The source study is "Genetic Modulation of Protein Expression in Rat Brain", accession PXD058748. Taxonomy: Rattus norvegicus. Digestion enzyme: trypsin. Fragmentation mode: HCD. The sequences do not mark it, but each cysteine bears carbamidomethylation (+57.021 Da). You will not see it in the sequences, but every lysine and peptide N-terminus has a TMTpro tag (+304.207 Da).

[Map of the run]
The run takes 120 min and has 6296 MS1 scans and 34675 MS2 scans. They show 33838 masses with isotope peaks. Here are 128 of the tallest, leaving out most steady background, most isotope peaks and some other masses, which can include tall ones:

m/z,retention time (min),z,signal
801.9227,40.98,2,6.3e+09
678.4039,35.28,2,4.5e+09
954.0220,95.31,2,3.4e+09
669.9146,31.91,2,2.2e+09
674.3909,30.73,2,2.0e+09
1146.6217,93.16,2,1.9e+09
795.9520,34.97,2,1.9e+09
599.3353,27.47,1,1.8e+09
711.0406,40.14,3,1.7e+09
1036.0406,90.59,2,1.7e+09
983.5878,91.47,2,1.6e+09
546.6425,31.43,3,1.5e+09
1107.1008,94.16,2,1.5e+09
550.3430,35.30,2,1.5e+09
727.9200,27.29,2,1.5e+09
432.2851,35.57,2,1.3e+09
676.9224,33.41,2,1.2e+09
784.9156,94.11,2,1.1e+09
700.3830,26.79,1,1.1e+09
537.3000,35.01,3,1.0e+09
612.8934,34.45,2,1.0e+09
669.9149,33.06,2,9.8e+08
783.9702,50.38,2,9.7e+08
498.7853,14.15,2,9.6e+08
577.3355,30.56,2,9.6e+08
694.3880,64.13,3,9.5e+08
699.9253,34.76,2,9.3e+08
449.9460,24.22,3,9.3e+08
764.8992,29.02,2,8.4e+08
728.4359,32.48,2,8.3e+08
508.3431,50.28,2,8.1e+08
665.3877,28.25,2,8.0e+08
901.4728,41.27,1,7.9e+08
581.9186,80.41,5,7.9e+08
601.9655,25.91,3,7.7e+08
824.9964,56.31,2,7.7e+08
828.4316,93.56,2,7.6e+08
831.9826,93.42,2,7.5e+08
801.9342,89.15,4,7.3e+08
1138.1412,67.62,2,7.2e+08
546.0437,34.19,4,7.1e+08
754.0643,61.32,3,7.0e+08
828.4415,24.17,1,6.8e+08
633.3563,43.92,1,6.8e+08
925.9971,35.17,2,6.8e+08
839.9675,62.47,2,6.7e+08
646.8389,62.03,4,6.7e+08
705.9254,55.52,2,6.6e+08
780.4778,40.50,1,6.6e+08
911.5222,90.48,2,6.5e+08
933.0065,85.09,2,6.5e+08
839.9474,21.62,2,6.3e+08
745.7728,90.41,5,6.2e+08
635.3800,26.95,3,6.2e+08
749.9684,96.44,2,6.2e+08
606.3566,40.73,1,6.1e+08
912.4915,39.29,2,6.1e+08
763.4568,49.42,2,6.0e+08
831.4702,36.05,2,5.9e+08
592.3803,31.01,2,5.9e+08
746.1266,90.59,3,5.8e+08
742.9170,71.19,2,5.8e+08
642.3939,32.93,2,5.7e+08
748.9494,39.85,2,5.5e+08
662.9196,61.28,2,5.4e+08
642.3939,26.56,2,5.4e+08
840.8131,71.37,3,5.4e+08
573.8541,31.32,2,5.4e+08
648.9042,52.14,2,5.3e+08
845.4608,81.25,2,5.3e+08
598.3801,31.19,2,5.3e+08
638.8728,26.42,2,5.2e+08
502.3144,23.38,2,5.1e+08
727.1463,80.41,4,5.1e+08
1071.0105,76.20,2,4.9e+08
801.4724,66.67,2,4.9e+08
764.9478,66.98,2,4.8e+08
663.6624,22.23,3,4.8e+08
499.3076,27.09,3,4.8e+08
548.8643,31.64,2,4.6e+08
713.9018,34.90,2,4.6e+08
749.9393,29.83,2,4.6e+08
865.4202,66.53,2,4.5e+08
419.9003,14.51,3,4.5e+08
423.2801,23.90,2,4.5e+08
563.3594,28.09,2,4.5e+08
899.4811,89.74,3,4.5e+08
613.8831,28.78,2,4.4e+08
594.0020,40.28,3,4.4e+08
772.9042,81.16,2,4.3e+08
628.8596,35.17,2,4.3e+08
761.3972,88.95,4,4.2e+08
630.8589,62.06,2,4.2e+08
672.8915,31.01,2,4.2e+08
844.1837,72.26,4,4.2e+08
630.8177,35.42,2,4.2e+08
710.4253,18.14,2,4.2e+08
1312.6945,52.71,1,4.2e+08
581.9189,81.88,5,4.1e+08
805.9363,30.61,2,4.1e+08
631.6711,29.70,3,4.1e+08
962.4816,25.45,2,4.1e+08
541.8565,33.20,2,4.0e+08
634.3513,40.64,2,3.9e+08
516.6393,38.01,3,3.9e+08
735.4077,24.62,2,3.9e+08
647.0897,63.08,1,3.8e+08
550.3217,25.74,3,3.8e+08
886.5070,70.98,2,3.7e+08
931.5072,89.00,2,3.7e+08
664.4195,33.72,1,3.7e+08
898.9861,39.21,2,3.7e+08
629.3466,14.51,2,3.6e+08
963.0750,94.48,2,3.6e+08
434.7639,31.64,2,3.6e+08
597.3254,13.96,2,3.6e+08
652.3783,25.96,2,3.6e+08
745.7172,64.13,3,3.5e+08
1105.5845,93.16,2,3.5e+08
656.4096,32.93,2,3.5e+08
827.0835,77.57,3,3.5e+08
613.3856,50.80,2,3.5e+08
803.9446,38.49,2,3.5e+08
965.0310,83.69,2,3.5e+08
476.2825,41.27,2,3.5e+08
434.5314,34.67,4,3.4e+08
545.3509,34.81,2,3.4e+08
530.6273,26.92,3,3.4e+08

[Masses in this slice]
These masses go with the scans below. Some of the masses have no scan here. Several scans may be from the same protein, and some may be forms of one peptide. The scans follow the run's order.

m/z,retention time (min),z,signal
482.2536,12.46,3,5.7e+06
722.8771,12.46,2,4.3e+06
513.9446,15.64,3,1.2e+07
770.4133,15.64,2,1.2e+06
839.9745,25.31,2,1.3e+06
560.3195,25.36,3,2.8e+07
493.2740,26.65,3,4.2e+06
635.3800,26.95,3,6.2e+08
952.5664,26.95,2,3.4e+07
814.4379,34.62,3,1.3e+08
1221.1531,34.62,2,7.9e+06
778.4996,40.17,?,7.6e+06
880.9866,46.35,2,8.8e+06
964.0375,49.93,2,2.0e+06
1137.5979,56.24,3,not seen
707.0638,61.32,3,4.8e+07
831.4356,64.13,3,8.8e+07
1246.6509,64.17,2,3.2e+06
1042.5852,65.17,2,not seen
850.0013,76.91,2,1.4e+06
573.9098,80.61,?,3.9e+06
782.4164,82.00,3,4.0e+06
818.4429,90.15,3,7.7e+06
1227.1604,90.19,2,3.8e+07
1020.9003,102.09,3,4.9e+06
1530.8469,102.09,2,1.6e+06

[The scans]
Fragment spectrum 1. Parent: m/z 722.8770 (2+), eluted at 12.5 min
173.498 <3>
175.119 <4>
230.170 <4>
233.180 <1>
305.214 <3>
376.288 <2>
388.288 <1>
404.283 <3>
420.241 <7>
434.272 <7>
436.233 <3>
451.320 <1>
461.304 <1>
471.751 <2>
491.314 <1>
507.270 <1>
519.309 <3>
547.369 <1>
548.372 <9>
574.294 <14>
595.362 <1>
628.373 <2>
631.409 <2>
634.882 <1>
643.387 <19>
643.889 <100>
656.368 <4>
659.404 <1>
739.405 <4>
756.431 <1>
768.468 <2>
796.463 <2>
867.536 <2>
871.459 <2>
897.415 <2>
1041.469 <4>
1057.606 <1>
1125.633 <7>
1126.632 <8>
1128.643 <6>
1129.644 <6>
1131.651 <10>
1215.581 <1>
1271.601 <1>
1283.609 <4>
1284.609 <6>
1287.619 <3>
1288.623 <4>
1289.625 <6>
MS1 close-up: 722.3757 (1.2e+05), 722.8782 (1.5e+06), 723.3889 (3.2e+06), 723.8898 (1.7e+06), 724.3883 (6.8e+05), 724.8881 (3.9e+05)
ID: VGSHADAAQER (probable)
Protein: Caveolae-associated protein 3 (Cavin3, Q9Z1H9)
Annotation: 175.119 y1; 574.294 y5; 897.415 y8; 1041.469 y10; 404.283 b1; 461.304 b2; 756.431 b5; 871.459 b6; 436.233 b6++; 471.751 b7++; 507.270 b8++; 376.288 a1; 305.214 intact tag

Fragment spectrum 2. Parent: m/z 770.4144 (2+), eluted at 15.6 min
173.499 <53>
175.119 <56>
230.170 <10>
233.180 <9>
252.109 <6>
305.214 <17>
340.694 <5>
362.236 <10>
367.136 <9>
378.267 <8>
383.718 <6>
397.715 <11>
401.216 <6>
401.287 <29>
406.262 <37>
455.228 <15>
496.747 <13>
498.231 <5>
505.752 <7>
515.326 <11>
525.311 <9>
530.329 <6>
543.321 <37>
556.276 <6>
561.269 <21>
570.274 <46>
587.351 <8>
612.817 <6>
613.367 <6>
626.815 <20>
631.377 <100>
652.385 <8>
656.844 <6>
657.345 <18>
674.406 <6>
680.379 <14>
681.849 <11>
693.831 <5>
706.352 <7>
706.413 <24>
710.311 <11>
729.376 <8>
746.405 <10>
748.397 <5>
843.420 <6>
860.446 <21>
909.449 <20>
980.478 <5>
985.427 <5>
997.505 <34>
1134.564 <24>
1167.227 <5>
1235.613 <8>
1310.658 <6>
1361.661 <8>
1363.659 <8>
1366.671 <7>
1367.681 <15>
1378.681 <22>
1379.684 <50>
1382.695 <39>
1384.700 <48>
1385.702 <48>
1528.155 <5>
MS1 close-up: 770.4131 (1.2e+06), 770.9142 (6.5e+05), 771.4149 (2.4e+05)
ID: THHNDTELIR (secure)
Protein: GMP synthase [glutamine-hydrolyzing] (Gmps, Q4V7C6)
Annotation: 175.119 y1; 401.287 y3; 530.329 y4; 631.377 y5; 746.405 y6; 860.446 y7; 997.505 y8; 1134.564 y9; 406.262 b1; 543.321 b2; 680.379 b3; 909.449 b5; 455.228 b5++; 505.752 b6++; 570.274 b7++; 626.815 b8++; 613.367 y5-H2O; 729.376 y6-NH3; 843.420 y7-NH3; 980.478 y8-NH3; 525.311 b2-H2O; 496.747 b6-H2O++; 561.269 b7-H2O++; 378.267 a1; 515.326 a2; 652.385 a3; 252.109 internal-HN; 367.136 internal-HND; 305.214 intact tag

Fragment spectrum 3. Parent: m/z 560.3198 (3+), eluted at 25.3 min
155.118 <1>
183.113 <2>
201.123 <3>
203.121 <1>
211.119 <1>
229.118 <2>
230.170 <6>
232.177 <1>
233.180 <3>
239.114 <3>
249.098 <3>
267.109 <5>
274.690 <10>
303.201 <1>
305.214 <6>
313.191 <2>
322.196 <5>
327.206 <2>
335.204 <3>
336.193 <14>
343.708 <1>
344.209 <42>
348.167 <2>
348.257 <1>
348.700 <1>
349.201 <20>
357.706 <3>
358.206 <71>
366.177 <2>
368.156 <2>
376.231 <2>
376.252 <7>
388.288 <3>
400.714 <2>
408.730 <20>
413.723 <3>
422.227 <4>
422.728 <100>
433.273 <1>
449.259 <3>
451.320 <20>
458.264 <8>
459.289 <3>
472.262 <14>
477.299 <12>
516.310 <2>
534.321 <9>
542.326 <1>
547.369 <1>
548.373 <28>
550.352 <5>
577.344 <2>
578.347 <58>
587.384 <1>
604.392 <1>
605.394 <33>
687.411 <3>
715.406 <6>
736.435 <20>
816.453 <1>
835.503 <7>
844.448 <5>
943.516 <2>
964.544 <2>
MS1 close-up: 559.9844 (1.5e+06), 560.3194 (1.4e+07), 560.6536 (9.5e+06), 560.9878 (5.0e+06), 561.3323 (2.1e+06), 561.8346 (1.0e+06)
ID: ATTHEVMGPK (secure)
Protein: Clathrin coat assembly protein AP180 (Snap91, Q05140)
Annotation: 451.320 y1; 548.373 y2; 274.690 y2++; 605.394 y3; 303.201 y3++; 736.435 y4; 835.503 y5; 964.544 y6; 376.252 b1; 477.299 b2; 578.347 b3; 715.406 b4; 358.206 b4++; 844.448 b5; 422.728 b5++; 943.516 b6; 472.262 b6++; 587.384 y3-H2O; 459.289 b2-H2O; 349.201 b4-H2O++; 413.723 b5-H2O++; 348.257 a1; 550.352 a3; 687.411 a4; 816.453 a5; 201.123 internal-EV-CO; 211.119 internal-TH-CO; 229.118 internal-EV; 239.114 internal-TH; 249.098 internal-HE-H2O; 267.109 internal-HE; 348.167 internal-HEV-H2O; 366.177 internal-HEV; 368.156 internal-THE; 305.214 intact tag

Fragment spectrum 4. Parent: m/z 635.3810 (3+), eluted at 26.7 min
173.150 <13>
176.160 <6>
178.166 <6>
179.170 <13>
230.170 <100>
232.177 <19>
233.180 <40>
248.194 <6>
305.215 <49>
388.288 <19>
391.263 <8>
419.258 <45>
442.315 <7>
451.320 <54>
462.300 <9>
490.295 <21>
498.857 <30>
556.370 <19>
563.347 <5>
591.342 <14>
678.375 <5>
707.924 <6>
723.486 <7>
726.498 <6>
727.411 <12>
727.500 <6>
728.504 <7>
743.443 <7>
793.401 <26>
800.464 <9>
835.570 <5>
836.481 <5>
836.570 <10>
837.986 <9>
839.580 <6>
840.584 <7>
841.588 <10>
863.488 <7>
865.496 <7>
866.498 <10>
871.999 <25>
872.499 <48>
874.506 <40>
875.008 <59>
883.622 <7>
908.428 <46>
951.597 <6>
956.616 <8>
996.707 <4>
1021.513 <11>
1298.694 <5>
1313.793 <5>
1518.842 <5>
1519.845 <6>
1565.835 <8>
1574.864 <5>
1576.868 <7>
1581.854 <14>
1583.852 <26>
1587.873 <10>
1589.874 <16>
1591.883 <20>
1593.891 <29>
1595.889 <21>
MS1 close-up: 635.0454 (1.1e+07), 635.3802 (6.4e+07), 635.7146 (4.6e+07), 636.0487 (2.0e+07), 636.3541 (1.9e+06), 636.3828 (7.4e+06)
ID: NATSDDIKK (secure)
Protein: DnaJ homolog subfamily C member 5 (Dnajc5, P60905)
Annotation: 451.320 y1; 883.622 y2; 442.315 y2++; 996.707 y3; 498.857 y3++; 556.370 y4++; 1313.793 y6; 707.924 y7++; 743.443 y8++; 419.258 b1; 490.295 b2; 591.342 b3; 678.375 b4; 793.401 b5; 908.428 b6; 1021.513 b7; 727.411 b8++; 391.263 a1; 462.300 a2; 563.347 a3; 305.215 intact tag

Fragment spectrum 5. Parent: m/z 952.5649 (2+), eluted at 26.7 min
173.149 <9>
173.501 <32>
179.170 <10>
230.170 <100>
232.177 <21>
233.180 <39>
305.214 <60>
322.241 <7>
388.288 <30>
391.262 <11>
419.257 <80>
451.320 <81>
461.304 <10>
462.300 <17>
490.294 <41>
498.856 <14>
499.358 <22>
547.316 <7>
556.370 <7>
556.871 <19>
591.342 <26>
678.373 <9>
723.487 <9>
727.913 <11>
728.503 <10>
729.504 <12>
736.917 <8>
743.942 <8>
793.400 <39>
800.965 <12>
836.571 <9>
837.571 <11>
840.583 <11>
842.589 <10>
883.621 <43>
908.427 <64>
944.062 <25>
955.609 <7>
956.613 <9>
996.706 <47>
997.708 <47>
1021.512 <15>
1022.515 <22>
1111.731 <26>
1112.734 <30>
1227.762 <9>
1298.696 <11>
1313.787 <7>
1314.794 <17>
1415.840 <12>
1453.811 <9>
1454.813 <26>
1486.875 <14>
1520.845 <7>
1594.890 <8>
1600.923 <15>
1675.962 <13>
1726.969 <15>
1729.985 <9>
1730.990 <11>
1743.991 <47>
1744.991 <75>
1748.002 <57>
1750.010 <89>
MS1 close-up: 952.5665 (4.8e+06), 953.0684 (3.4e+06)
The same neutral mass as scan 4, in a different charge state and at about the same time. The peaks in common include that scan's b5, b6, b7, y1, y2, y3, y4++ and y6.
ID: NATSDDIKK (secure)
Protein: DnaJ homolog subfamily C member 5 (Dnajc5, P60905)
Annotation: 451.320 y1; 883.621 y2; 996.706 y3; 1111.731 y4; 556.370 y4++; 1313.787 y6; 419.257 b1; 490.294 b2; 591.342 b3; 678.373 b4; 793.400 b5; 908.427 b6; 1021.512 b7; 1453.811 b8; 391.262 a1; 462.300 a2; 944.062 p-NH3++; 305.214 intact tag; 997.708 y3 M+1; 1112.734 y4 M+1

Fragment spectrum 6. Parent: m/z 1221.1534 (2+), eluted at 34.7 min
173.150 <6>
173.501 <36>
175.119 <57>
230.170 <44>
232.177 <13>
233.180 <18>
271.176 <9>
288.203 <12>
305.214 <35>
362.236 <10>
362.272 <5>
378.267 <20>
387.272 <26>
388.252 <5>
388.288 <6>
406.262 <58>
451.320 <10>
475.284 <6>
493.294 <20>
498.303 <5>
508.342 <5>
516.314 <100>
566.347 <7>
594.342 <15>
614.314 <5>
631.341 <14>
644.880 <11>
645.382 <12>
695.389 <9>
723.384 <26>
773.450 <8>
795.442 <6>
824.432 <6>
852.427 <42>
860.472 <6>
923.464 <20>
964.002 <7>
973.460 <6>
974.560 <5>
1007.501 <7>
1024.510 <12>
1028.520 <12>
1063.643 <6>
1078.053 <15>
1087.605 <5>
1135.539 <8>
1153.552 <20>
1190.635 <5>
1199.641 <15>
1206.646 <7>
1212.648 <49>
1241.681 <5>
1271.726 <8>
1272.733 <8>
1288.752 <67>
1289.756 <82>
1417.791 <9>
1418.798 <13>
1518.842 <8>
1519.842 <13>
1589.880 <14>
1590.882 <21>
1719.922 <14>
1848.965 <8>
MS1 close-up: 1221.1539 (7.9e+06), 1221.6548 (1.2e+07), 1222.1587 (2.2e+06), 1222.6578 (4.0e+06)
ID: TSTEEATEPQKDEVLR (secure)
Protein: Microtubule-associated protein 1A (Map1a, P34926)
Annotation: 175.119 y1; 288.203 y2; 387.272 y3; 516.314 y4; 631.341 y5; 1063.643 y6; 1288.752 y8; 644.880 y8++; 1417.791 y9; 1518.842 y10; 1589.880 y11; 795.442 y11++; 406.262 b1; 493.294 b2; 594.342 b3; 723.384 b4; 852.427 b5; 923.464 b6; 1024.510 b7; 1153.552 b8; 271.176 y2-NH3; 498.303 y4-H2O; 614.314 y5-NH3; 1271.726 y8-NH3; 475.284 b2-H2O; 1135.539 b8-H2O; 378.267 a1; 566.347 a3; 695.389 a4; 824.432 a5; 1212.648 p-NH3++; 773.450 internal-PQKD; 305.214 intact tag; 645.382 y8++ M+1; 1272.733 y8-NH3 M+1; 1289.756 y8 M+1; 1418.798 y9 M+1; 1519.842 y10 M+1; 1590.882 y11 M+1

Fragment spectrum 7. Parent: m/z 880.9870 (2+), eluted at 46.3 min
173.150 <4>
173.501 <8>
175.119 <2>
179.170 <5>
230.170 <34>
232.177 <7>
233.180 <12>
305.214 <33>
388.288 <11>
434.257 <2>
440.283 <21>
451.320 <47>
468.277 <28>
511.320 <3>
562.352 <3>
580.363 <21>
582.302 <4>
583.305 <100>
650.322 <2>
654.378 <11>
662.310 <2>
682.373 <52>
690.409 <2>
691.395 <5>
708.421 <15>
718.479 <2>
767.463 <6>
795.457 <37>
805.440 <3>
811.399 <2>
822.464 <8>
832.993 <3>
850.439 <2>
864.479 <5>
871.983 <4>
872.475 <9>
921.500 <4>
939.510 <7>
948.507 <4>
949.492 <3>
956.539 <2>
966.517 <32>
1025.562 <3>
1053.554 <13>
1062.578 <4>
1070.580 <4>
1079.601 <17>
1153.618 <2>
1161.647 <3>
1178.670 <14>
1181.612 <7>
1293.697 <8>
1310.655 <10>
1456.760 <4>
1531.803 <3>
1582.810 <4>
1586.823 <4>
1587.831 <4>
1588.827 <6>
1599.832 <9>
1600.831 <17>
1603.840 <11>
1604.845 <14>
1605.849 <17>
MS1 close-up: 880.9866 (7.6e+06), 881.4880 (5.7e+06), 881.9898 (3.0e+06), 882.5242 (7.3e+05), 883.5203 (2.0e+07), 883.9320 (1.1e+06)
ID: YDVLSGNQEK (secure)
Protein: Synaptic vesicle 2-related protein (Svop, Q9Z2I7)
Annotation: 451.320 y1; 580.363 y2; 708.421 y3; 822.464 y4; 966.517 y6; 1079.601 y7; 1178.670 y8; 1293.697 y9; 468.277 b1; 583.305 b2; 682.373 b3; 795.457 b4; 939.510 b6; 1053.554 b7; 1181.612 b8; 1310.655 b9; 562.352 y2-H2O; 690.409 y3-H2O; 691.395 y3-NH3; 805.440 y4-NH3; 948.507 y6-H2O; 949.492 y6-NH3; 1062.578 y7-NH3; 1161.647 y8-NH3; 864.479 b5-H2O; 921.500 b6-H2O; 440.283 a1; 654.378 a3; 767.463 a4; 1025.562 a7; 1153.618 a8; 871.983 p-H2O++; 872.475 p-NH3++; 305.214 intact tag

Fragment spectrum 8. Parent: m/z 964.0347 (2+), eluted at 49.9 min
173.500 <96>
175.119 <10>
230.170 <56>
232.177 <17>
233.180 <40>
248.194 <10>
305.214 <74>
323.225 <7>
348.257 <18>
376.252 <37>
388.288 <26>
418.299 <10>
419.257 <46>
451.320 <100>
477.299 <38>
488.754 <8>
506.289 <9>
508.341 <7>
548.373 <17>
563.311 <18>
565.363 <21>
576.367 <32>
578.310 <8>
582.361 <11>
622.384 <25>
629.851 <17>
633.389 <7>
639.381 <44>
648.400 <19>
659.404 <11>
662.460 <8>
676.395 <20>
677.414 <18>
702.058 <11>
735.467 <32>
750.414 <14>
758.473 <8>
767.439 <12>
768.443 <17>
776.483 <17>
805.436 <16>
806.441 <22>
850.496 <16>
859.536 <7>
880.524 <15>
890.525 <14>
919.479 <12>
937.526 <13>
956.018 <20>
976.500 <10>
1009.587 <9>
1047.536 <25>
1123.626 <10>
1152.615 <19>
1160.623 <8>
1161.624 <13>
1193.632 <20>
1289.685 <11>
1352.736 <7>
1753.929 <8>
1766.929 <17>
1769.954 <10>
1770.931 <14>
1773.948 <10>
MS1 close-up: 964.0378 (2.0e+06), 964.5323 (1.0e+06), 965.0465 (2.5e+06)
ID: NSGIENGALQGMK (secure)
Protein: Decorin (Dcn, Q01129)
Annotation: 451.320 y1; 582.361 y2; 639.381 y3; 767.439 y4; 880.524 y5; 419.257 b1; 506.289 b2; 563.311 b3; 676.395 b4; 805.436 b5; 919.479 b6; 976.500 b7; 1047.536 b8; 1160.623 b9; 750.414 y4-NH3; 648.400 a4; 305.214 intact tag
Apparently also in the isolation window: ATVTVNTSDLGNK (2+, m/z 964.55): 477.299 b2; 565.363 y2; 576.367 b3; 622.384 y3; 677.414 b4; 735.467 y4; 776.483 b5; 850.496 y5; 890.525 b6; 937.526 y6; 1152.615 y8; 1193.632 b9; 1352.736 y10

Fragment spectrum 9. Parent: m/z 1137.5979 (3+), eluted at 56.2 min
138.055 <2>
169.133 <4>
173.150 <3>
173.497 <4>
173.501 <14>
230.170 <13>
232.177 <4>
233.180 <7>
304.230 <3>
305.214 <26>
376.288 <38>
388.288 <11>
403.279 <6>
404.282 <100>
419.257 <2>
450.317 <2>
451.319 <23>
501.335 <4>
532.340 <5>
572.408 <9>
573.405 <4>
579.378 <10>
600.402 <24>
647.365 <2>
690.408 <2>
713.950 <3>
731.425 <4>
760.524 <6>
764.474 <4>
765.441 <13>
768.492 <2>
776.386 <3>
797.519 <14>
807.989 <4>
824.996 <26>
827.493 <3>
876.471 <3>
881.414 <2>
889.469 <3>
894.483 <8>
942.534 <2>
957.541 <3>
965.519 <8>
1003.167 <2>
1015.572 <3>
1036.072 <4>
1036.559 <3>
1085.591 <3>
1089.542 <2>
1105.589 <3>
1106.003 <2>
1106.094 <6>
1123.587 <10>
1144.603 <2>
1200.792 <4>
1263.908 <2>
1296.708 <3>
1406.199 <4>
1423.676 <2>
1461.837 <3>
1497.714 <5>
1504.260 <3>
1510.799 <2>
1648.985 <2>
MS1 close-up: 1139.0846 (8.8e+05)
ID: VPVPAKPETSPSDVCDSAAEGEQK (secure)
Protein: Jouberin (Ahi1, Q6DTM3)
Annotation: 451.319 y1; 579.378 y2; 765.441 y4; 894.483 y5; 965.519 y6; 1036.559 y7; 1123.587 y8; 1497.714 y11; 1106.003 y18++; 1406.199 y21++; 1504.260 y23++; 404.282 b1; 501.335 b2; 600.402 b3; 768.492 b5; 1200.792 b6; 713.950 b8++; 764.474 b9++; 807.989 b10++; 957.541 b13++; 1144.603 b16++; 690.408 y3-H2O; 876.471 y5-H2O; 376.288 a1; 572.408 a3; 797.519 internal-PVPAK; 827.493 internal-PAKPE; 305.214 intact tag

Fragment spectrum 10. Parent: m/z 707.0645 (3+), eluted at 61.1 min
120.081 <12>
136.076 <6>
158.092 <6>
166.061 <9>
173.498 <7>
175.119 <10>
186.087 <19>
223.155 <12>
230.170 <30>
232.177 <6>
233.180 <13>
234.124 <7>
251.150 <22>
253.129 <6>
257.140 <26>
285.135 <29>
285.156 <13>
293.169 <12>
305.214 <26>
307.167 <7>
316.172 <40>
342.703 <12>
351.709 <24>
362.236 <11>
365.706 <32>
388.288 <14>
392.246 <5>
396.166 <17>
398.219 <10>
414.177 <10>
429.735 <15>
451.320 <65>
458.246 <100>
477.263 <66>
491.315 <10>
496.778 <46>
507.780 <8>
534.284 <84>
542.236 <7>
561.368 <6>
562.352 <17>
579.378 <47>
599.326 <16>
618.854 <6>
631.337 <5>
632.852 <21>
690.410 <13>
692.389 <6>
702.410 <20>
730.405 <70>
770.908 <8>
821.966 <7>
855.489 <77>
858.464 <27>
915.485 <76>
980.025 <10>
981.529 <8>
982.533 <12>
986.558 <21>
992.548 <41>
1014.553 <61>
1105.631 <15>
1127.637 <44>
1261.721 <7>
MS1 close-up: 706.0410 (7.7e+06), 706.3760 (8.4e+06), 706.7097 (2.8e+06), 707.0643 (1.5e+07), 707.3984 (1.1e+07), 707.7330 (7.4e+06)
ID: GDGPVQGVIHFEQK (secure)
Protein: Superoxide dismutase [Cu-Zn] (Sod1, P07632)
Annotation: 451.320 y1; 579.378 y2; 855.489 y4; 992.548 y5; 496.778 y5++; 1105.631 y6; 1261.721 y8; 821.966 y12++; 362.236 b1; 477.263 b2; 534.284 b3; 631.337 b4; 730.405 b5; 858.464 b6; 915.485 b7; 1014.553 b8; 1127.637 b9; 632.852 b10++; 770.908 b12++; 561.368 y2-H2O; 562.352 y2-NH3; 690.410 y3-H2O; 702.410 a5; 986.558 a8; 158.092 internal-QG-CO; 186.087 internal-QG; 223.155 internal-IH-CO; 251.150 internal-IH; 257.140 internal-HF-CO; 285.135 internal-HF; 285.156 internal-VQG; 396.166 internal-HFE-H2O; 398.219 internal-IHF; 414.177 internal-HFE; 542.236 internal-HFEQ; 120.081 imm. F; 305.214 intact tag

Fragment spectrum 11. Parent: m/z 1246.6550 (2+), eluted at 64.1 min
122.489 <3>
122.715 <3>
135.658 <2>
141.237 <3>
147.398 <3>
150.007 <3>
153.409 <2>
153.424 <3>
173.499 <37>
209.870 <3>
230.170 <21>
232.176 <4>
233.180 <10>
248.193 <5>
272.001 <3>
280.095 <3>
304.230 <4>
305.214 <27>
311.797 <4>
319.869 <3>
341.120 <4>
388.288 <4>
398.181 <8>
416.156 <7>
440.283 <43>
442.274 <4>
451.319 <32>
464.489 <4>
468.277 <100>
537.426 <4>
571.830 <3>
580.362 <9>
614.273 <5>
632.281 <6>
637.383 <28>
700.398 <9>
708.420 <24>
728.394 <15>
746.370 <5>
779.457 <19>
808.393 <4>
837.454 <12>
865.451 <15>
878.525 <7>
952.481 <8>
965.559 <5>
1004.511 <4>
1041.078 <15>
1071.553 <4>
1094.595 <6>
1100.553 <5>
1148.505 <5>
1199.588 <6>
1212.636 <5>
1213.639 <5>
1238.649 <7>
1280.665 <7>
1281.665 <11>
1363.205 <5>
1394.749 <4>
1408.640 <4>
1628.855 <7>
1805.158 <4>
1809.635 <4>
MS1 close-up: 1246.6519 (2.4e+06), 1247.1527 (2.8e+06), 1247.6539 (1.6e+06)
ID: YPYHSFIGEESVAAGEK (secure)
Protein: Lithium-sensitive myo-inositol monophosphatase A1 (P97618)
Annotation: 451.319 y1; 580.362 y2; 637.383 y3; 708.420 y4; 779.457 y5; 878.525 y6; 965.559 y7; 1094.595 y8; 1280.665 y10; 468.277 b1; 728.394 b3; 865.451 b4; 952.481 b5; 1212.636 b7; 1004.511 y16-NH3++; 440.283 a1; 700.398 a3; 837.454 a4; 398.181 internal-PYH; 632.281 internal-PYHSF; 305.214 intact tag; 1213.639 b7 M+1

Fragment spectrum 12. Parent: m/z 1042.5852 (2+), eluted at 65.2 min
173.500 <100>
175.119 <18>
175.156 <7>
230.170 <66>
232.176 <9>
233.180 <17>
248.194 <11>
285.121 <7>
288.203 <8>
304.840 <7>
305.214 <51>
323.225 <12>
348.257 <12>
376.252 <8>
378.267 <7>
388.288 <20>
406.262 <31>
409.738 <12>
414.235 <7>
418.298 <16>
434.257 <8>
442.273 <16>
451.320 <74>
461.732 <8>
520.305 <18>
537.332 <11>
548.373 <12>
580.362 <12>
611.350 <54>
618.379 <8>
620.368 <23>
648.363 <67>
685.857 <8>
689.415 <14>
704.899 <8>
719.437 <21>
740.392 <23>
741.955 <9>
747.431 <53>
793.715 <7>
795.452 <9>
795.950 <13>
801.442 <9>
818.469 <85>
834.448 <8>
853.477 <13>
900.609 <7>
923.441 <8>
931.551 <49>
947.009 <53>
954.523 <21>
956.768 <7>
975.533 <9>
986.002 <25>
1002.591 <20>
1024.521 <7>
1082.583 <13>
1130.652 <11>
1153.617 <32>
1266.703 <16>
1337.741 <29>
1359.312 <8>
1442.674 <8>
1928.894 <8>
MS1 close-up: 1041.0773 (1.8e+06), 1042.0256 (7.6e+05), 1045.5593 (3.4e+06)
ID: TNQVAIAQTLECK (secure)
Protein: Nocturnin (Noct, Q9ET55)
Annotation: 451.320 y1; 611.350 y2; 740.392 y3; 853.477 y4; 954.523 y5; 1082.583 y6; 1153.617 y7; 1266.703 y8; 1337.741 y9; 406.262 b1; 520.305 b2; 648.363 b3; 747.431 b4; 818.469 b5; 931.551 b6; 1002.591 b7; 1130.652 b8; 801.442 b5-NH3; 378.267 a1; 620.368 a3; 719.437 a4; 414.235 internal-IAQT; 305.214 intact tag

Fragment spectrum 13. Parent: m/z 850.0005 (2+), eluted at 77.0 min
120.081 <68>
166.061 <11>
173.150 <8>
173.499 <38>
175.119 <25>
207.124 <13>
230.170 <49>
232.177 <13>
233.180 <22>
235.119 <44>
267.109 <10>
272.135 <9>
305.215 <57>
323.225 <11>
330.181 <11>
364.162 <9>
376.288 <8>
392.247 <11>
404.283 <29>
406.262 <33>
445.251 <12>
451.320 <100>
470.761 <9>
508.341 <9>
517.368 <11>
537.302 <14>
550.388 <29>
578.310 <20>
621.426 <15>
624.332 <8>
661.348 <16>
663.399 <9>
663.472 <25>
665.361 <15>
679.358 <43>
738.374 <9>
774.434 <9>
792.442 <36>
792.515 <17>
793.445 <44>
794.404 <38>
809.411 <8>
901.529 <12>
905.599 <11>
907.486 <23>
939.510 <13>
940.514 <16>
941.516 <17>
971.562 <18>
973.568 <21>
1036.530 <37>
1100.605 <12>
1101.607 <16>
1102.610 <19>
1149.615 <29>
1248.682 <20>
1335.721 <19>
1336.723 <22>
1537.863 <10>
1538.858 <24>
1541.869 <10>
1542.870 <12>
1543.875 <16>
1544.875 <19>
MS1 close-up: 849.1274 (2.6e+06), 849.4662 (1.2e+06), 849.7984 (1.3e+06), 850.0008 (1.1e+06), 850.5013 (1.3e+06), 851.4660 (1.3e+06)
ID: TMQELELVK (secure)
Protein: GRIP and coiled-coil domain-containing protein 2 (Gcc2, D3ZZL9)
Annotation: 451.320 y1; 550.388 y2; 663.472 y3; 792.515 y4; 905.599 y5; 406.262 b1; 537.302 b2; 665.361 b3; 794.404 b4; 907.486 b5; 1036.530 b6; 1149.615 b7; 1248.682 b8; 305.215 intact tag

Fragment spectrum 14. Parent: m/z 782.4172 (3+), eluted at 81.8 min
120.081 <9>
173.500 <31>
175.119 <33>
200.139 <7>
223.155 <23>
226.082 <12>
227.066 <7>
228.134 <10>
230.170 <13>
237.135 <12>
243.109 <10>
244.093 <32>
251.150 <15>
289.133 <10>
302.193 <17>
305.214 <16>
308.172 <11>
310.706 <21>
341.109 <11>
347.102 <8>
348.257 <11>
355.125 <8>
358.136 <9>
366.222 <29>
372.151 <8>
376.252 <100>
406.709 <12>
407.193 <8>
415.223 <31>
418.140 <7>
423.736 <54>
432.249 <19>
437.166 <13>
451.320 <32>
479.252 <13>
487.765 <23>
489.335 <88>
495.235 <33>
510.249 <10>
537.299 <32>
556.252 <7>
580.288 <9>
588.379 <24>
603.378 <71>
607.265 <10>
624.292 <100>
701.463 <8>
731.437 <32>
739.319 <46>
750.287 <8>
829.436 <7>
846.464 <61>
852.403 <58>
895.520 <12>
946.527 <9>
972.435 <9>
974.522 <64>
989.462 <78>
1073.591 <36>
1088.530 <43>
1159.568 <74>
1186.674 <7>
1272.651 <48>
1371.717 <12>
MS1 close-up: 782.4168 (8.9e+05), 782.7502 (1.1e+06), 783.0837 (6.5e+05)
ID: ALNQDQVIAVHIDNGFMR (secure)
Protein: GMP synthase [glutamine-hydrolyzing] (Gmps, Q4V7C6)
Annotation: 175.119 y1; 510.249 y4; 624.292 y5; 739.319 y6; 852.403 y7; 989.462 y8; 495.235 y8++; 1088.530 y9; 1159.568 y10; 580.288 y10++; 1272.651 y11; 1371.717 y12; 376.252 b1; 489.335 b2; 603.378 b3; 731.437 b4; 846.464 b5; 974.522 b6; 1073.591 b7; 1186.674 b8; 289.133 y2-NH3; 607.265 y5-NH3; 972.435 y8-NH3; 829.436 b5-NH3; 348.257 a1; 946.527 a6; 200.139 internal-LN-CO; 223.155 internal-HI-CO; 228.134 internal-LN; 237.135 internal-VH; 243.109 internal-NQ; 244.093 internal-QD; 251.150 internal-HI; 308.172 internal-AVH; 358.136 internal-NQD; 372.151 internal-QDQ; 120.081 imm. F; 305.214 intact tag

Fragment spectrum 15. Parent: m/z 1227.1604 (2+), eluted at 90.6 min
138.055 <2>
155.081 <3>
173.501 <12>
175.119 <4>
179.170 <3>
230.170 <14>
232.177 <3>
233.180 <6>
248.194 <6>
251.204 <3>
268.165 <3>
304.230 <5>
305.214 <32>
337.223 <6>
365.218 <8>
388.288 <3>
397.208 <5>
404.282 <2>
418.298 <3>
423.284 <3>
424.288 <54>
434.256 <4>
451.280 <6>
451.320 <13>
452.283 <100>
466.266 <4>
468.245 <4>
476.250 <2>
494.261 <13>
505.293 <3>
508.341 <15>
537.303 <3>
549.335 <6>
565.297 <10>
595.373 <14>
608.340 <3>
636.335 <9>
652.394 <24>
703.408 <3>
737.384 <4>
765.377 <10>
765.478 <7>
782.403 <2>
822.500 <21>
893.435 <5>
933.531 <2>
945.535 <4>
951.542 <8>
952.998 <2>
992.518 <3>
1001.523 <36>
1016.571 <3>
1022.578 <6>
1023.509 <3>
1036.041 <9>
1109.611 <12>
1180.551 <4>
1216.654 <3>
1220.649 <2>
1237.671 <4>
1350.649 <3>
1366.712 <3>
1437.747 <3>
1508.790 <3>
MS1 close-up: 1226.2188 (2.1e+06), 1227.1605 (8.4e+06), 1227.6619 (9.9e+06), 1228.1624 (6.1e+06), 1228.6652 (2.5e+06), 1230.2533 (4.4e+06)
ID: FPPGLEAAEQSAEGLGSGK (secure)
Protein: Microtubule-associated protein 1A (Map1a, P34926)
Annotation: 451.320 y1; 508.341 y2; 595.373 y3; 652.394 y4; 765.478 y5; 822.500 y6; 951.542 y7; 1022.578 y8; 1109.611 y9; 1237.671 y10; 1366.712 y11; 1437.747 y12; 1508.790 y13; 952.998 y17++; 1001.523 y18++; 452.283 b1; 549.335 b2; 703.408 b4; 945.535 b6; 1016.571 b7; 1216.654 b9; 933.531 y7-H2O; 1220.649 y10-NH3; 992.518 y18-H2O++; 424.288 a1; 155.081 internal-PG; 268.165 internal-PGL; 365.218 internal-PPGL; 397.208 internal-PGLE; 468.245 internal-PGLEA; 494.261 internal-PPGLE; 565.297 internal-PPGLEA; 305.214 intact tag

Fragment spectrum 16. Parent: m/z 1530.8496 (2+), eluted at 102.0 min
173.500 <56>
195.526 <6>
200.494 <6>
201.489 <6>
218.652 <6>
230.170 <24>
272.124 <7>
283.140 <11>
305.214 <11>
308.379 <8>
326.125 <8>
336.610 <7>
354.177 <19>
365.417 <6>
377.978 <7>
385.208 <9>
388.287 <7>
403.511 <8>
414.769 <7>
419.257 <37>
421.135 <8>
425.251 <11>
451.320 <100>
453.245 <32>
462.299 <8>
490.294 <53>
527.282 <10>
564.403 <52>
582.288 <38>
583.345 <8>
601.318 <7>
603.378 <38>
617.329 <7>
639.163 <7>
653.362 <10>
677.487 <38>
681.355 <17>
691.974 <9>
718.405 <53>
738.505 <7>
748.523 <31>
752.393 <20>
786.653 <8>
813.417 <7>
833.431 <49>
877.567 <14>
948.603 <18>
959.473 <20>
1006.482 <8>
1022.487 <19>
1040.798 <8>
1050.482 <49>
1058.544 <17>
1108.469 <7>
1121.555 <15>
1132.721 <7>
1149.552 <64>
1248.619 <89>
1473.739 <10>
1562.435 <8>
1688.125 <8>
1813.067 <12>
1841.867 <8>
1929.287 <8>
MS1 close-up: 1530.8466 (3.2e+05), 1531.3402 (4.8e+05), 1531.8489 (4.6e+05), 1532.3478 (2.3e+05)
ID: NAIDDGCVVPGAGAVEVALAEALIK (secure)
Protein: T-complex protein 1 subunit zeta (Cct6a, F7ELS2)
Annotation: 451.320 y1; 564.403 y2; 677.487 y3; 748.523 y4; 877.567 y5; 948.603 y6; 1132.721 y8; 1813.067 y16; 419.257 b1; 490.294 b2; 603.378 b3; 718.405 b4; 833.431 b5; 1050.482 b7; 1149.552 b8; 1248.619 b9; 1473.739 b12; 462.299 a2; 1022.487 a7; 1121.555 a8; 272.124 internal-AEA; 283.140 internal-PGAG; 354.177 internal-PGAGA; 385.208 internal-ALAE; 453.245 internal-PGAGAV; 305.214 intact tag

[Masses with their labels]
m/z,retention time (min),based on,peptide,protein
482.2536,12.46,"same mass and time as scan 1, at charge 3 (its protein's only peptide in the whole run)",VGSHADAAQER,Cavin3 (rests on one peptide)
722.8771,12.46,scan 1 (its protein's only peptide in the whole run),VGSHADAAQER,Cavin3 (rests on one peptide)
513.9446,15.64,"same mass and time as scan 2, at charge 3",THHNDTELIR,Gmps
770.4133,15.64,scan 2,THHNDTELIR,Gmps
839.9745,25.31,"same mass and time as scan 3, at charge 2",ATTHEVMGPK,Snap91
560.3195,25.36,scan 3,ATTHEVMGPK,Snap91
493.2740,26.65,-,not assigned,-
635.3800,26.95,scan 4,NATSDDIKK,Dnajc5
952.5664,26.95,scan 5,NATSDDIKK,Dnajc5
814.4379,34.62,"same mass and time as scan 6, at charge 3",TSTEEATEPQKDEVLR,Map1a
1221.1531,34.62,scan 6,TSTEEATEPQKDEVLR,Map1a
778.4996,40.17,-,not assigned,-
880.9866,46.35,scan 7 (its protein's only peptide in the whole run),YDVLSGNQEK,Svop (rests on one peptide)
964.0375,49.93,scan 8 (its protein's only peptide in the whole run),NSGIENGALQGMK,Dcn (rests on one peptide)
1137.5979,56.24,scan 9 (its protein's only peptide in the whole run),VPVPAKPETSPSDVCDSAAEGEQK,Ahi1 (rests on one peptide)
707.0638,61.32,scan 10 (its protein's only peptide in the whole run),GDGPVQGVIHFEQK,Sod1 (rests on one peptide)
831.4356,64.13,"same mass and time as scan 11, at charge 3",YPYHSFIGEESVAAGEK,Lithium-sensitive myo-inositol monophosphatase A1 (P97618)
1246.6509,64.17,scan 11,YPYHSFIGEESVAAGEK,Lithium-sensitive myo-inositol monophosphatase A1 (P97618)
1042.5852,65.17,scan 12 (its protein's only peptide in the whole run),TNQVAIAQTLECK,Noct (rests on one peptide)
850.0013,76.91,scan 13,TMQELELVK,Gcc2
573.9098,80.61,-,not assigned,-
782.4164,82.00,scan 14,ALNQDQVIAVHIDNGFMR,Gmps
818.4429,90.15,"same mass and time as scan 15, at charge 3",FPPGLEAAEQSAEGLGSGK,Map1a
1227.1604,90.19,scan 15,FPPGLEAAEQSAEGLGSGK,Map1a
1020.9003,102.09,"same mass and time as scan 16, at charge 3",NAIDDGCVVPGAGAVEVALAEALIK,Cct6a
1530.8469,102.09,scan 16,NAIDDGCVVPGAGAVEVALAEALIK,Cct6a

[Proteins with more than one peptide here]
- Scans 2 and 14: 2 peptides of GMP synthase [glutamine-hydrolyzing] (Gmps, Q4V7C6). These scans cover residues 259-276 and 390-399 of its 693 residues.
- Scans 6 and 15: 2 peptides of Microtubule-associated protein 1A (Map1a, P34926). These scans cover residues 1112-1127 and 2244-2262 of its 2774 residues.